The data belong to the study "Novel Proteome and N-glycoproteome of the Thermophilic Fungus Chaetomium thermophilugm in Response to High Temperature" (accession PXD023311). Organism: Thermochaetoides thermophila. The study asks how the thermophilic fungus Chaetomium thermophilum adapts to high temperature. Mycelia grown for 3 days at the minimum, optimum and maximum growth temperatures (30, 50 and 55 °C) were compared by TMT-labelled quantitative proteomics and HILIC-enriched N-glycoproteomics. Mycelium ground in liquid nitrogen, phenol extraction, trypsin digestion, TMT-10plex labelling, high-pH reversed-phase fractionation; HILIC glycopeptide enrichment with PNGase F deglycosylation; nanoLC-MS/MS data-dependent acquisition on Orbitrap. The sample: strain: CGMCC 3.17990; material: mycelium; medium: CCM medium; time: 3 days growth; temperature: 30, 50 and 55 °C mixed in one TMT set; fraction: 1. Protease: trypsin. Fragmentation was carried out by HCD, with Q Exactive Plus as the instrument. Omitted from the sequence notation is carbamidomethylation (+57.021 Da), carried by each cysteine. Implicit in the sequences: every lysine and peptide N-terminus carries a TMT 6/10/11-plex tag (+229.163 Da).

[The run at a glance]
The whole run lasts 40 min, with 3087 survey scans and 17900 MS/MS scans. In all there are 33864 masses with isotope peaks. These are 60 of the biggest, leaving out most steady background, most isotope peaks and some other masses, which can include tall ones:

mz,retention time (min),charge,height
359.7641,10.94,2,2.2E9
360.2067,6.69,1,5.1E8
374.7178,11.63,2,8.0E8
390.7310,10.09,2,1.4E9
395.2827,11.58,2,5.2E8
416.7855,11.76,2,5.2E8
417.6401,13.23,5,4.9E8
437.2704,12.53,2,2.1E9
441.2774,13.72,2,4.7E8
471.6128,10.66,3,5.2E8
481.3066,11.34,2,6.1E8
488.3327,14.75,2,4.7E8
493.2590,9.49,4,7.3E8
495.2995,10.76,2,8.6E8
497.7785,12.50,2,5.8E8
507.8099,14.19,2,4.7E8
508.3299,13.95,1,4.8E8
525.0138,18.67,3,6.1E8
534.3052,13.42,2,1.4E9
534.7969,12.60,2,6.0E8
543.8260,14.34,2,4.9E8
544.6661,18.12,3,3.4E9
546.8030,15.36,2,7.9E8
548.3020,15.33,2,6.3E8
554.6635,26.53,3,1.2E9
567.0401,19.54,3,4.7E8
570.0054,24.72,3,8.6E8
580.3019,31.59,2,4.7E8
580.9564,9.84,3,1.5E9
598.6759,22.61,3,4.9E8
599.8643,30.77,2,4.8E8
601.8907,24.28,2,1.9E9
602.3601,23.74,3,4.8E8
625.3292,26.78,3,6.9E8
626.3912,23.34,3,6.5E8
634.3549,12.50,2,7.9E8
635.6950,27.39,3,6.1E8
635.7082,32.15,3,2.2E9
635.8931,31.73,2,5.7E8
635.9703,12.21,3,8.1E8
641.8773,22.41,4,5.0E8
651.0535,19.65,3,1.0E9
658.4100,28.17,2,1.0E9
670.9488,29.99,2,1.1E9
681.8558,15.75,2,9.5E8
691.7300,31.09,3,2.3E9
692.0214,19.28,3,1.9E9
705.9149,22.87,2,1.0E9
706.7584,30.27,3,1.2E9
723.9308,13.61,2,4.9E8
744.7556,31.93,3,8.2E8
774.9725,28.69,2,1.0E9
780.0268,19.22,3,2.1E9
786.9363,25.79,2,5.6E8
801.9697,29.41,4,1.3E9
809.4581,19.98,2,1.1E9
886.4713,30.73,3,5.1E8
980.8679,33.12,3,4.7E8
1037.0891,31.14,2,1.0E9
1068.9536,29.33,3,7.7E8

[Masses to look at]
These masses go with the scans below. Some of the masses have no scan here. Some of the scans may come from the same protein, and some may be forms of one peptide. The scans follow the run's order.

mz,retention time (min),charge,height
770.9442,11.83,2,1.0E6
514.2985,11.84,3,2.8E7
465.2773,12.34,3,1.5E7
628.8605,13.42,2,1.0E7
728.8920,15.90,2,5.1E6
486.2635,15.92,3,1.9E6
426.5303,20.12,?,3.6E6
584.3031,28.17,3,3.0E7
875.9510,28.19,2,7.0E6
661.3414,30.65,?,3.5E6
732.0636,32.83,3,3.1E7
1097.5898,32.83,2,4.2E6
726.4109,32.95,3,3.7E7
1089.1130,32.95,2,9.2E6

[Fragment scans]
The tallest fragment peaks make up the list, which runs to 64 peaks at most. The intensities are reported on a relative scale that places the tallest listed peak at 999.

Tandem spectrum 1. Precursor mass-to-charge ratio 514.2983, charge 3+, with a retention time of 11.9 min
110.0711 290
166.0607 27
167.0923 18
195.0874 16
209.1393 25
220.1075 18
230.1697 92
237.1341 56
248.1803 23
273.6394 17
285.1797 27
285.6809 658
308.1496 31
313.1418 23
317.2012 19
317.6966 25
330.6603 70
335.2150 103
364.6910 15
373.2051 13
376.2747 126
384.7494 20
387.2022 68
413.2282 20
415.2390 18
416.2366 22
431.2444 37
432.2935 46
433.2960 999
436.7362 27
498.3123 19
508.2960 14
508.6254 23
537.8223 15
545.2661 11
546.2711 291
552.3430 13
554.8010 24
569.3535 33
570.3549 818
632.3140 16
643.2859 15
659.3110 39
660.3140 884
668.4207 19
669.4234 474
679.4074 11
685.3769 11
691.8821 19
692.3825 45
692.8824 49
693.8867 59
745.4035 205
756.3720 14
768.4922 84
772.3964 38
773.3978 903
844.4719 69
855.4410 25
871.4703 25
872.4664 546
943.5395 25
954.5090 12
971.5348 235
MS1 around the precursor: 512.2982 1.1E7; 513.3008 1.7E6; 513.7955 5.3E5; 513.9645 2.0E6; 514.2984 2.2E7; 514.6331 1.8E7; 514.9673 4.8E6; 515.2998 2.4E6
Peak identities: {"y_1+ +K": 376.27, "y_2+ +G": 433.30, "y_3+ +H": 570.35, "y_3++": 285.68, "y_4+ +V": 669.42, "y_4++": 335.22, "y_5+ +V": 768.49, "y_5++": 384.75, "y_7++ +NL": 498.31, "b_1+ +S": 317.20, "b_2+ +N": 431.24, "b_3+ +D": 546.27, "b_4+ +N": 660.31, "b_5+ +L": 773.40, "b_6+ +V": 872.47, "b_7+ +V": 971.53, "b_8++ +H": 554.80, "y_3-H2O+": 552.34, "b_4-NH3+": 643.29, "b_5-NH3+": 756.37, "b_6-NH3+": 855.44, "b_7-NH3+": 954.51, "a_5+": 745.40, "a_6+": 844.47, "a_7+": 943.54, "precursor-H2O+++": 508.30, "precursor-NH3+++": 508.63, "internal-HG-CO": 167.09, "internal-HG": 195.09, "internal-VH-CO": 209.14, "internal-VH": 237.13, "H immonium": 110.07, "cleaved tag": 230.17}
Candidates:
1. SNDNLVVHGK	very strong

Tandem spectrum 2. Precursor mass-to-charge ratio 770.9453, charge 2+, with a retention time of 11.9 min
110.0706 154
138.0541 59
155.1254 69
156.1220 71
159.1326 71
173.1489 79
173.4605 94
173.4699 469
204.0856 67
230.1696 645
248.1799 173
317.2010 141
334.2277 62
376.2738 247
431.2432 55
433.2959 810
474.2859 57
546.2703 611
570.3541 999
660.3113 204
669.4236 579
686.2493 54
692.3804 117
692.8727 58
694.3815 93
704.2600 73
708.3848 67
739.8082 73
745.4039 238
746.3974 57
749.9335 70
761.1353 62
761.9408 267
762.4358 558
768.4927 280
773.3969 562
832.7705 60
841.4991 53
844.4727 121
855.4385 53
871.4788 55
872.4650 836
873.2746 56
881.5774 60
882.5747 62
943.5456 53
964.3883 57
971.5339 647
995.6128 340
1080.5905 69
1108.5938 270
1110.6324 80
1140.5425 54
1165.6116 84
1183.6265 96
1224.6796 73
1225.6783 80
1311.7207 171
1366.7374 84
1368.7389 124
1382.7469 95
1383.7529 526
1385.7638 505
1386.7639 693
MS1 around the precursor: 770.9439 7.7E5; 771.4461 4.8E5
The same neutral mass as scan 1, in a different charge state and at about the same time. Recurring here: scan 1's b_5+, b_6+, b_7+, y_1+, y_2+, y_3+, y_4+ and y_5+.
Peak identities: {"y_1+ +K": 376.27, "y_2+ +G": 433.30, "y_3+ +H": 570.35, "y_4+ +V": 669.42, "y_5+ +V": 768.49, "y_6+ +L": 881.58, "y_7+ +N": 995.61, "y_8+ +D": 1110.63, "y_9+ +N": 1224.68, "b_1+ +S": 317.20, "b_2+ +N": 431.24, "b_3+ +D": 546.27, "b_4+ +N": 660.31, "b_5+ +L": 773.40, "b_6+ +V": 872.47, "b_7+ +V": 971.53, "b_8+ +H": 1108.59, "b_9+ +G": 1165.61, "b_6-NH3+": 855.44, "a_5+": 745.40, "a_6+": 844.47, "a_8+": 1080.59, "precursor-H2O++": 761.94, "precursor-NH3++": 762.44, "H immonium": 110.07, "cleaved tag": 230.17, "y_6+ 13C": 882.57, "y_9+ 13C": 1225.68}
Candidates:
1. SNDNLVVHGK	very strong

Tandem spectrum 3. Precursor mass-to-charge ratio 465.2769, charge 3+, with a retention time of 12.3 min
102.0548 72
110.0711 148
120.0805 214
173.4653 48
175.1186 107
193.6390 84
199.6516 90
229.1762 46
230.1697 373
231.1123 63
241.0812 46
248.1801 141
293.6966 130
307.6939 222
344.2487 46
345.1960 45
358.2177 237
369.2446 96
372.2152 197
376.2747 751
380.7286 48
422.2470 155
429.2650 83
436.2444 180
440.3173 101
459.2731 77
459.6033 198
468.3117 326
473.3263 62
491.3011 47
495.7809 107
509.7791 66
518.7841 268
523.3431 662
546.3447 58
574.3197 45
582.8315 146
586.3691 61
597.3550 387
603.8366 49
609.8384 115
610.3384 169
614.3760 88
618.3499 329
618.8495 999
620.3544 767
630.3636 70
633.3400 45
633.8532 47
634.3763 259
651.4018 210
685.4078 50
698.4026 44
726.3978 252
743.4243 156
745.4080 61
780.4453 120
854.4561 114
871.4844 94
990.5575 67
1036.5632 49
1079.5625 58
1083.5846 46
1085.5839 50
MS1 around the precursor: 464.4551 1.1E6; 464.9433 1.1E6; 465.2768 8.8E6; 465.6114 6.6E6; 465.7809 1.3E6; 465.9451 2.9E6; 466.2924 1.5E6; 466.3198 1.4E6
Peak identities: {"y_1+ +K": 376.27, "y_2+ +F": 523.34, "y_3+ +Q": 651.40, "y_4+ +E": 780.45, "b_1++ +R": 193.64, "b_3+ +VE": 614.38, "b_3++": 307.69, "b_4+ +E": 743.42, "b_4++": 372.22, "b_5+ +Q": 871.48, "b_5++": 436.24, "b_6++ +F": 509.78, "y_3-NH3+": 634.38, "y_6-H2O++": 495.78, "b_2-NH3+": 468.31, "b_3-NH3+": 597.36, "b_4-NH3+": 726.40, "b_5-NH3+": 854.46, "precursor-H2O+++": 459.27, "precursor-NH3+++": 459.60, "E immonium": 102.05, "F immonium": 120.08, "cleaved tag": 230.17}
Candidates:
1. RVEEQFK	very strong

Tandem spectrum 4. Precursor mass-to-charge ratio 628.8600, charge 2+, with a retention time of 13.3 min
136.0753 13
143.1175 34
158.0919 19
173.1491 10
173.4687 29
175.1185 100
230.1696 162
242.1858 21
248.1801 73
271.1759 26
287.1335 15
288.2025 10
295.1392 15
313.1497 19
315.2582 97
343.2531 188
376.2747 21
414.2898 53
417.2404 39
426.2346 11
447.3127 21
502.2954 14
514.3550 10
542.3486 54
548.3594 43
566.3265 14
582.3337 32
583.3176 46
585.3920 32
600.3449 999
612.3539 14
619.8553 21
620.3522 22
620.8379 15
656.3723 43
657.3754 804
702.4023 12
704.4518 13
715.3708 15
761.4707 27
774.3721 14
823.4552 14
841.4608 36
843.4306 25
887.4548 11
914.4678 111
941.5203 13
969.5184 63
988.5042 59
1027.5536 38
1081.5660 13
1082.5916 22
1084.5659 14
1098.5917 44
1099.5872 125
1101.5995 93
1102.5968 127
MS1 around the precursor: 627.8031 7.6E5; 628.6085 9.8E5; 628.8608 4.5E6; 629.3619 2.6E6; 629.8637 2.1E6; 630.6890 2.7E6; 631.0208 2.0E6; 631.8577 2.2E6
Peak identities: {"y_1+ +R": 175.12, "y_2+ +I": 288.20, "y_5+ +PSQ": 600.34, "y_6+ +D": 715.37, "y_7+ +Q": 843.43, "y_8+ +A": 914.47, "b_1+ +I": 343.25, "b_2+ +A": 414.29, "b_3+ +Q": 542.35, "b_4+ +D": 657.38, "b_6+ +PS": 841.46, "b_7+ +Q": 969.52, "b_8+ +I": 1082.59, "y_1-NH3+": 158.09, "y_2-NH3+": 271.18, "y_5-H2O+": 582.33, "y_5-NH3+": 583.32, "b_6-H2O+": 823.46, "a_1+": 315.26, "a_3+": 514.36, "a_7+": 941.52, "precursor-H2O++": 619.86, "precursor-NH3++": 620.35, "internal-PSQ-H2O": 295.14, "internal-PSQ": 313.15, "internal-PSQI": 426.23, "cleaved tag": 230.17}
Candidates:
1. IAQDPSQIR	very strong

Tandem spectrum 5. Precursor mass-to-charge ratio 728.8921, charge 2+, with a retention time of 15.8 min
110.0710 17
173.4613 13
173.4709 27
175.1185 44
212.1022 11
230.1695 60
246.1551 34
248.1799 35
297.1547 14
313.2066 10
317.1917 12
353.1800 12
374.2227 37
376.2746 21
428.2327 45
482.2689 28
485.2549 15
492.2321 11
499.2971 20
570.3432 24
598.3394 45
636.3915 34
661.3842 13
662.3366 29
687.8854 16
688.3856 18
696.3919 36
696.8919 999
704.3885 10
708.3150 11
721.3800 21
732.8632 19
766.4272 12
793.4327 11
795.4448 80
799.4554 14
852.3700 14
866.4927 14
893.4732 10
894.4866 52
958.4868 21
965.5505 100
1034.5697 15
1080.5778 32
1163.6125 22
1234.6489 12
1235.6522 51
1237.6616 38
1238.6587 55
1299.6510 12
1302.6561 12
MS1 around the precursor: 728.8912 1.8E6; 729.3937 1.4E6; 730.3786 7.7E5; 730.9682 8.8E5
Peak identities: {"y_1+ +R": 175.12, "y_4+ +PNL": 499.30, "y_7+ +PAQ": 795.44, "y_9+ +GL": 965.55, "y_10+ +D": 1080.58, "b_2+ +M[Oxidation]D": 492.23, "b_4+ +GL": 662.34, "b_7+ +PAQ": 958.49, "y_4-NH3+": 482.27, "b_2-CH4SO+": 428.23, "b_3-CH4SO+": 485.25, "b_4-CH4SO+": 598.34, "b_6-CH4SO+": 766.43, "b_7-CH4SO+": 894.49, "precursor-CH4SO++": 696.89, "cleaved tag": 230.17}
Candidates:
1. M[Oxidation]DGLPAQPNLR	very strong

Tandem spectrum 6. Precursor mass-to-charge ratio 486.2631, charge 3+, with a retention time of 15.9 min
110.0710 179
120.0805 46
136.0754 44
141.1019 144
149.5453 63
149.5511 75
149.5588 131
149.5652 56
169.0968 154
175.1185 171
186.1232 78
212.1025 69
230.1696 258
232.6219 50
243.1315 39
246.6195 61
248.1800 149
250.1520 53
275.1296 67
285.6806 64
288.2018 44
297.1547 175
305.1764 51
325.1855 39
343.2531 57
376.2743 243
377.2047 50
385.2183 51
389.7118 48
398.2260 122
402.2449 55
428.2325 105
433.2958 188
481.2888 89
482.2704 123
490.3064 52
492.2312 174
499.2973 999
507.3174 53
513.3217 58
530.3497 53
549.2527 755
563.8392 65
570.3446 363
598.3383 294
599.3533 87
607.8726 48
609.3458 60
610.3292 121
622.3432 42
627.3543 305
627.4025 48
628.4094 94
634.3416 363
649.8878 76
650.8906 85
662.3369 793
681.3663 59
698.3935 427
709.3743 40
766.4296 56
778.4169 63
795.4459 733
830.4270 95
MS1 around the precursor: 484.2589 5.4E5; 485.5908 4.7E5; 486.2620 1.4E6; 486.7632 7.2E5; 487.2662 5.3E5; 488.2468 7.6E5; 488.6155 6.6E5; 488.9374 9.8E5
The same neutral mass as scan 5, at another charge and at about the same time. Recurring here: scan 5's b_2+, b_4+, y_1+, y_4+ and y_7+.
Peak identities: {"y_1+ +R": 175.12, "y_2+ +L": 288.20, "y_3+ +N": 402.24, "y_4+ +P": 499.30, "y_4++": 250.15, "y_5+ +Q": 627.35, "y_6+ +A": 698.39, "y_7+ +P": 795.45, "y_7++": 398.23, "b_1+ +M[Oxidation]": 377.20, "b_2+ +D": 492.23, "b_3+ +G": 549.25, "b_4+ +L": 662.34, "b_6+ +PA": 830.43, "y_3-NH3+": 385.22, "y_4-H2O+": 481.29, "y_4-NH3+": 482.27, "y_5-NH3+": 610.33, "y_6-NH3+": 681.37, "y_7-NH3+": 778.42, "y_7-NH3++": 389.71, "b_2-CH4SO+": 428.23, "b_4-CH4SO+": 598.34, "b_6-CH4SO+": 766.43, "a_4+": 634.34, "internal-PA-CO": 141.10, "internal-PA": 169.10, "internal-PN": 212.10, "internal-PAQ": 297.15, "internal-PNL": 325.19, "cleaved tag": 230.17}
Candidates:
1. M[Oxidation]DGLPAQPNLR	very strong

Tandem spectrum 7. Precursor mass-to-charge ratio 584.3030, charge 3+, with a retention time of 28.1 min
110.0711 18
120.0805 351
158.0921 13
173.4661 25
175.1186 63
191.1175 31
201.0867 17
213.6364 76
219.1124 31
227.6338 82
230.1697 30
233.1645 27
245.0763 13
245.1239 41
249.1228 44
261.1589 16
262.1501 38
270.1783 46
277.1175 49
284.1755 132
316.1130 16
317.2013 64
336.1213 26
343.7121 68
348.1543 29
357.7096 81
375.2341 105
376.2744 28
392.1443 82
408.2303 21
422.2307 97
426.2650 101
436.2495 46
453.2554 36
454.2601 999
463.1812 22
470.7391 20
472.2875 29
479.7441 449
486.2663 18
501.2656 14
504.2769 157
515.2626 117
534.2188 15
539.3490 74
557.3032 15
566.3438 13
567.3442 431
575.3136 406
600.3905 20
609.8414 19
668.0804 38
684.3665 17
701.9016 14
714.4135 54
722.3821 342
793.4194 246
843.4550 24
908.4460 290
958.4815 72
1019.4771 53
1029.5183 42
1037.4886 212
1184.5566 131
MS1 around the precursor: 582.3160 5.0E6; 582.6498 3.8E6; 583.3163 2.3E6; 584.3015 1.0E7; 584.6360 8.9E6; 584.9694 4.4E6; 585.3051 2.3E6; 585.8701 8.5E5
Peak identities: {"y_1+ +R": 175.12, "y_2+ +S": 262.15, "y_3+ +I": 375.23, "y_4+ +E": 504.28, "y_5+ +A": 575.31, "y_6+ +F": 722.38, "y_7+ +A": 793.42, "y_8+ +D": 908.45, "y_9+ +E": 1037.49, "y_10+ +F": 1184.56, "b_1+ +S": 317.20, "b_2+ +H": 454.26, "b_2++": 227.63, "b_3+ +I": 567.34, "b_3++": 284.18, "b_4+ +F": 714.41, "b_4++": 357.71, "b_5+ +E": 843.46, "b_5++": 422.23, "b_6+ +D": 958.48, "b_6++": 479.74, "b_7+ +A": 1029.52, "b_7++": 515.26, "y_1-NH3+": 158.09, "y_2-NH3+": 245.12, "y_4-H2O+": 486.27, "y_5-H2O+": 557.30, "y_9-H2O+": 1019.48, "b_2-H2O+": 436.25, "b_6-H2O++": 470.74, "a_2+": 426.27, "a_3+": 539.35, "internal-AF-CO": 191.12, "internal-AE": 201.09, "internal-AF": 219.11, "internal-IF-CO": 233.16, "internal-ED": 245.08, "internal-FE-CO": 249.12, "internal-IF": 261.16, "internal-FE": 277.12, "internal-EDA": 316.11, "internal-FAE": 348.15, "internal-FED": 392.14, "internal-FEDA": 463.18, "H immonium": 110.07, "F immonium": 120.08, "cleaved tag": 230.17}
Candidates:
1. SHIFEDAFAEISR	very strong

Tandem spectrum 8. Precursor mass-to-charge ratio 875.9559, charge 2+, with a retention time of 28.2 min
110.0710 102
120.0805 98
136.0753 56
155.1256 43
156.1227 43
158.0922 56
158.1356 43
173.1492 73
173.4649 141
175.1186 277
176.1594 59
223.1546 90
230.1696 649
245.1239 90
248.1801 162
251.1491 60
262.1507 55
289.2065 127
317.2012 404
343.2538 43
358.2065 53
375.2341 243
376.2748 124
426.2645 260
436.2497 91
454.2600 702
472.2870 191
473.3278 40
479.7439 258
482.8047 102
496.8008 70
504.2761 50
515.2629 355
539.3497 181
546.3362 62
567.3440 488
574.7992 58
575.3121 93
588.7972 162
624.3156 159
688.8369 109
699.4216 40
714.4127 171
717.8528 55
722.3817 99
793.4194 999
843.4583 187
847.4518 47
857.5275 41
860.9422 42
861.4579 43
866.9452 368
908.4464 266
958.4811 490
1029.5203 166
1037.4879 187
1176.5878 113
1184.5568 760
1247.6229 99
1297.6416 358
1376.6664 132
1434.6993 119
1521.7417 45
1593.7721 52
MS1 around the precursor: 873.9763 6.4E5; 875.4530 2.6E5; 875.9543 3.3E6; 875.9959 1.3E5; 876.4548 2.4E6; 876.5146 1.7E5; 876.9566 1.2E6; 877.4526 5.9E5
The same neutral mass as scan 7, in a different charge state and at about the same time. Recurring here: that scan's y_3+, y_4+, y_5+, y_6+, y_7+, y_8+, y_9+ and y_10+.
Peak identities: {"y_1+ +R": 175.12, "y_2+ +S": 262.15, "y_3+ +I": 375.23, "y_4+ +E": 504.28, "y_5+ +A": 575.31, "y_6+ +F": 722.38, "y_7+ +A": 793.42, "y_8+ +D": 908.45, "y_9+ +E": 1037.49, "y_10+ +F": 1184.56, "y_11+ +I": 1297.64, "y_12+ +H": 1434.70, "y_12++": 717.85, "b_1+ +S": 317.20, "b_2+ +H": 454.26, "b_3+ +I": 567.34, "b_4+ +F": 714.41, "b_5+ +E": 843.46, "b_6+ +D": 958.48, "b_6++": 479.74, "b_7+ +A": 1029.52, "b_7++": 515.26, "b_8+ +F": 1176.59, "b_8++": 588.80, "b_9+ +A": 1247.62, "b_9++": 624.32, "b_10+ +E": 1376.67, "b_10++": 688.84, "y_1-NH3+": 158.09, "y_2-NH3+": 245.12, "y_3-NH3+": 358.21, "b_2-H2O+": 436.25, "a_1+": 289.21, "a_2+": 426.26, "a_3+": 539.35, "precursor-H2O++": 866.95, "internal-HI-CO": 223.15, "internal-HI": 251.15, "H immonium": 110.07, "F immonium": 120.08, "cleaved tag": 230.17}
Candidates:
1. SHIFEDAFAEISR	strong

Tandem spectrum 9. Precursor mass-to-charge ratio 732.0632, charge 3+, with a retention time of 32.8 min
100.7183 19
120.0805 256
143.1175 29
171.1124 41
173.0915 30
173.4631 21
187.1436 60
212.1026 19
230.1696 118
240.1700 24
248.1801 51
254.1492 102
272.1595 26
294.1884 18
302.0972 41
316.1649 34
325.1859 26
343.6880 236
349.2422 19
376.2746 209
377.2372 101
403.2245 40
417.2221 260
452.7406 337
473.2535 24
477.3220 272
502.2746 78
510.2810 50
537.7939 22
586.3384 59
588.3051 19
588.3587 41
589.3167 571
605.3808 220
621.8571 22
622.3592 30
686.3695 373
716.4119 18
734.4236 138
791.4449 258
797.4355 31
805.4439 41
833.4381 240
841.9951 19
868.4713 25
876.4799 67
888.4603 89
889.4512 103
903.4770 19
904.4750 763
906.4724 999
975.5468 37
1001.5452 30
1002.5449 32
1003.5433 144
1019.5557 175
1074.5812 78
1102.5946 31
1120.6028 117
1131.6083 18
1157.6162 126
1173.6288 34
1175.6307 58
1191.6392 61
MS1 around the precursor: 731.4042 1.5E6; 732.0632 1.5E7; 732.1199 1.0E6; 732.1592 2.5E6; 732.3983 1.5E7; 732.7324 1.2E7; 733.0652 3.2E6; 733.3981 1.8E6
Peak identities: {"y_1+ +K": 376.27, "y_2+ +T": 477.32, "y_3+ +Q": 605.38, "y_4+ +E": 734.42, "y_5+ +G": 791.44, "y_6+ +N[Deamidated]": 906.47, "y_7+ +I": 1019.56, "y_7++": 510.28, "y_8+ +T": 1120.60, "y_9+ +A": 1191.64, "b_1+ +F": 377.24, "b_3+ +PD": 589.32, "b_4+ +P": 686.37, "b_5+ +F": 833.44, "b_6+ +A": 904.48, "b_7+ +V": 1003.54, "b_8+ +A": 1074.58, "b_9+ +T": 1175.63, "y_3-NH3+": 588.36, "y_3-H2O++": 294.19, "y_4-H2O+": 716.41, "y_6-H2O+": 888.46, "y_6-NH3+": 889.45, "y_7-H2O+": 1001.55, "y_8-H2O+": 1102.59, "y_9-H2O+": 1173.63, "b_9-H2O+": 1157.62, "a_1+": 349.24, "a_5+": 805.44, "a_6+": 876.48, "a_7+": 975.55, "internal-AV-CO": 143.12, "internal-AV": 171.11, "internal-AT": 173.09, "internal-VAT-H2O": 254.15, "internal-VAT": 272.16, "internal-N[Deamidated]GE": 302.10, "internal-PFA": 316.16, "F immonium": 120.08, "cleaved tag": 230.17, "y_7-H2O+ 13C": 1002.54}
Candidates:
1. FPDPFAVATIN[Deamidated]GEQTK	very strong

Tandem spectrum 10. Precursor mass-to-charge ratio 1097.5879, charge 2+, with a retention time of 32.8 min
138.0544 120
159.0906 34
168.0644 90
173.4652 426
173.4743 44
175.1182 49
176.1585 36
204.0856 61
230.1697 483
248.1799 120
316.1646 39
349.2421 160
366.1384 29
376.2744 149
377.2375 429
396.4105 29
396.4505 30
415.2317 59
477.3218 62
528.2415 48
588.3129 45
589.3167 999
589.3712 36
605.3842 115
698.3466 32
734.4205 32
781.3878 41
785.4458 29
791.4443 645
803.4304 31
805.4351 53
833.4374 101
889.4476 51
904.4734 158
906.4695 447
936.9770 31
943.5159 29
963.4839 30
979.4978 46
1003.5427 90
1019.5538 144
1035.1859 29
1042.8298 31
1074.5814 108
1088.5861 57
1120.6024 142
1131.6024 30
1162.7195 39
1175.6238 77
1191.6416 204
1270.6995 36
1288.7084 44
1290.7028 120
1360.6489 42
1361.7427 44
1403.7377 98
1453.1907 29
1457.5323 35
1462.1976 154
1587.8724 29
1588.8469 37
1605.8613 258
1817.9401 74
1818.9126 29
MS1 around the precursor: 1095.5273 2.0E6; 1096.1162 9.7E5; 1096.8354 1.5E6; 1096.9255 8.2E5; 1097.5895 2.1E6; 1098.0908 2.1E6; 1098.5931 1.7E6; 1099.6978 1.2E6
Same neutral mass as scan 9, at another charge and at about the same time. Recurring here: that scan's y_2+, y_3+, y_4+, y_5+, y_6+, y_7+, y_8+ and y_9+.
Peak identities: {"y_1+ +K": 376.27, "y_2+ +T": 477.32, "y_3+ +Q": 605.38, "y_4+ +E": 734.42, "y_5+ +G": 791.44, "y_6+ +N[Deamidated]": 906.47, "y_7+ +I": 1019.55, "y_8+ +T": 1120.60, "y_9+ +A": 1191.64, "y_10+ +V": 1290.70, "y_11+ +A": 1361.74, "y_13+ +PF": 1605.86, "y_13++": 803.43, "y_15+ +PD": 1817.94, "b_1+ +F": 377.24, "b_3+ +PD": 589.32, "b_5+ +PF": 833.44, "b_6+ +A": 904.47, "b_7+ +V": 1003.54, "b_8+ +A": 1074.58, "b_9+ +T": 1175.62, "b_10+ +I": 1288.71, "b_11+ +N[Deamidated]": 1403.74, "b_15+": 1818.91, "y_6-NH3+": 889.45, "y_13-NH3+": 1588.85, "b_10-H2O+": 1270.70, "a_1+": 349.24, "precursor-H2O++": 1088.59, "internal-PFA": 316.16, "internal-PFAV": 415.23, "internal-PDPFA": 528.24, "cleaved tag": 230.17}
Candidates:
1. FPDPFAVATIN[Deamidated]GEQTK	very strong

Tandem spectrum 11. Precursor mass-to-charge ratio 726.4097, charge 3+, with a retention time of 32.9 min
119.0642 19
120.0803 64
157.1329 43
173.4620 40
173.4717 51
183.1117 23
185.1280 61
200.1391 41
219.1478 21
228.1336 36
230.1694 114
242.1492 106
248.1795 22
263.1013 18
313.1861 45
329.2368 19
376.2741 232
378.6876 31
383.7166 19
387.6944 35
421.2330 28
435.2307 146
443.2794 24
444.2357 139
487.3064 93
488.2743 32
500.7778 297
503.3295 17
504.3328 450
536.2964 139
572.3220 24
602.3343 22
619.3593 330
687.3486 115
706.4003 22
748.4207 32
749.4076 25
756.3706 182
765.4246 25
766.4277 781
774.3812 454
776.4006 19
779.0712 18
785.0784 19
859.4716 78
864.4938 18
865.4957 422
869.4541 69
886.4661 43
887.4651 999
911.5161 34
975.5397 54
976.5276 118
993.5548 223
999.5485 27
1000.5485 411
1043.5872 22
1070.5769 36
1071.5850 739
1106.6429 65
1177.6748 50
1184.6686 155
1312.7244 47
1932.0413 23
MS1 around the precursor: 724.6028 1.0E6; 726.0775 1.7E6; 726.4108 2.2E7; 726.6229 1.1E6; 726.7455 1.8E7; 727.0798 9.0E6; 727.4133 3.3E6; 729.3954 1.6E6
Peak identities: {"y_1+ +K": 376.27, "y_2+ +Q": 504.33, "y_3+ +D": 619.36, "y_4+ +F": 766.43, "y_4++": 383.72, "y_5+ +V": 865.50, "y_6+ +Q": 993.55, "y_7+ +I": 1106.64, "y_8+ +A": 1177.67, "b_1+ +V": 329.24, "b_2+ +N": 443.28, "b_3+ +E": 572.32, "b_4+ +D": 687.35, "b_5+ +S": 774.38, "b_6+ +I": 887.47, "b_7+ +L": 1000.55, "b_8+ +A": 1071.59, "b_9+ +I": 1184.67, "b_10+ +Q": 1312.72, "y_2-NH3+": 487.31, "y_3-NH3+": 602.33, "y_4-H2O+": 748.42, "y_4-NH3+": 749.41, "y_6-H2O+": 975.54, "y_6-NH3+": 976.53, "y_6-H2O++": 488.27, "b_5-H2O+": 756.37, "b_6-H2O+": 869.45, "a_6+": 859.47, "a_8+": 1043.59, "internal-LA-CO": 157.13, "internal-LA": 185.13, "internal-QV-CO": 200.14, "internal-QV": 228.13, "internal-IQ": 242.15, "internal-FD": 263.10, "internal-AIQ": 313.19, "F immonium": 120.08, "cleaved tag": 230.17}
Candidates:
1. VNEDSILAIQVFDQK	very strong

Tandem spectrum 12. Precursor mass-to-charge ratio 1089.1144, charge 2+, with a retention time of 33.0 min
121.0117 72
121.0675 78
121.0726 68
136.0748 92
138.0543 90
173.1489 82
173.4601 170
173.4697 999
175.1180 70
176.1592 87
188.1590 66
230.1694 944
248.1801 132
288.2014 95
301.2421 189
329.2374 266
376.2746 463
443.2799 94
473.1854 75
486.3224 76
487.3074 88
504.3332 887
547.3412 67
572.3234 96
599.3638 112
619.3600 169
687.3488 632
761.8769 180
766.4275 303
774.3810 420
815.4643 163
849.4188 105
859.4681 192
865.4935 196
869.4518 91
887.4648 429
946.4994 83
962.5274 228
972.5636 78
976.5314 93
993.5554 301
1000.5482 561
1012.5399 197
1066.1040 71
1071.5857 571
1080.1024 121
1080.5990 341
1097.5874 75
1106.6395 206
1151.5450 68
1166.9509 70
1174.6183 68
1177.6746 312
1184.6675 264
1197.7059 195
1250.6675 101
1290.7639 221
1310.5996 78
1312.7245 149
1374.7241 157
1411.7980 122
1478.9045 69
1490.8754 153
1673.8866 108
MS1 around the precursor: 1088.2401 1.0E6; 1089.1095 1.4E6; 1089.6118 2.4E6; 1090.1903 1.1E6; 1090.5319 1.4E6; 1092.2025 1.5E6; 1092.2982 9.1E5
The same neutral mass as scan 11, in a different charge state and at about the same time. The peaks in common include that scan's y_1+, y_2+, y_3+, y_4+, y_5+, y_6+, y_7+ and y_8+.
Peak identities: {"y_1+ +K": 376.27, "y_2+ +Q": 504.33, "y_3+ +D": 619.36, "y_4+ +F": 766.43, "y_5+ +V": 865.49, "y_6+ +Q": 993.56, "y_7+ +I": 1106.64, "y_8+ +A": 1177.67, "y_9+ +L": 1290.76, "y_11+ +SI": 1490.88, "b_1+ +V": 329.24, "b_2+ +N": 443.28, "b_3+ +E": 572.32, "b_4+ +D": 687.35, "b_5+ +S": 774.38, "b_6+ +I": 887.46, "b_7+ +L": 1000.55, "b_8+ +A": 1071.59, "b_9+ +I": 1184.67, "b_10+ +Q": 1312.72, "b_11+ +V": 1411.80, "b_13+ +FD": 1673.89, "y_2-H2O+": 486.32, "y_2-NH3+": 487.31, "y_6-NH3+": 976.53, "y_13-NH3++": 859.47, "b_6-H2O+": 869.45, "a_1+": 301.24, "precursor-H2O++": 1080.10, "precursor-NH3++": 1080.60, "cleaved tag": 230.17}
Candidates:
1. VNEDSILAIQVFDQK	very strong

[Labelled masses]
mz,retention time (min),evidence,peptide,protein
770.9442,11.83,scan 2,SNDNLVVHGK,RSP5
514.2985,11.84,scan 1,SNDNLVVHGK,RSP5
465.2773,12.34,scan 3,RVEEQFK,RSP5
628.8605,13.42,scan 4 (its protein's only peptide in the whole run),IAQDPSQIR,DNA-directed RNA polymerase-like protein (G0S7V7) (rests on one peptide)
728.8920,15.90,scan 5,M[Oxidation]DGLPAQPNLR,RSP5
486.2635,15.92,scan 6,M[Oxidation]DGLPAQPNLR,RSP5
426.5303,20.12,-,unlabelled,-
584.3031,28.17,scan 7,SHIFEDAFAEISR,RSP5
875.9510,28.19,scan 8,SHIFEDAFAEISR,RSP5
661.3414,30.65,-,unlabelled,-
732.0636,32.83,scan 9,FPDPFAVATIN[Deamidated]GEQTK,RSP5
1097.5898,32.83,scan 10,FPDPFAVATIN[Deamidated]GEQTK,RSP5
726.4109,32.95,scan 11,VNEDSILAIQVFDQK,RSP5
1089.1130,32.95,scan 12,VNEDSILAIQVFDQK,RSP5

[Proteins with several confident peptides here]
- Scans 1, 2, 3, 5, 6, 7, 8, 9, 10, 11 and 12: 6 peptides of E3 ubiquitin-protein ligase RSP5 (RSP5, G0S9J5, Chaetomium thermophilum). These scans cover residues 7-17, 34-49, 70-84, 123-132, 472-484 and 666-672 of its 820 residues.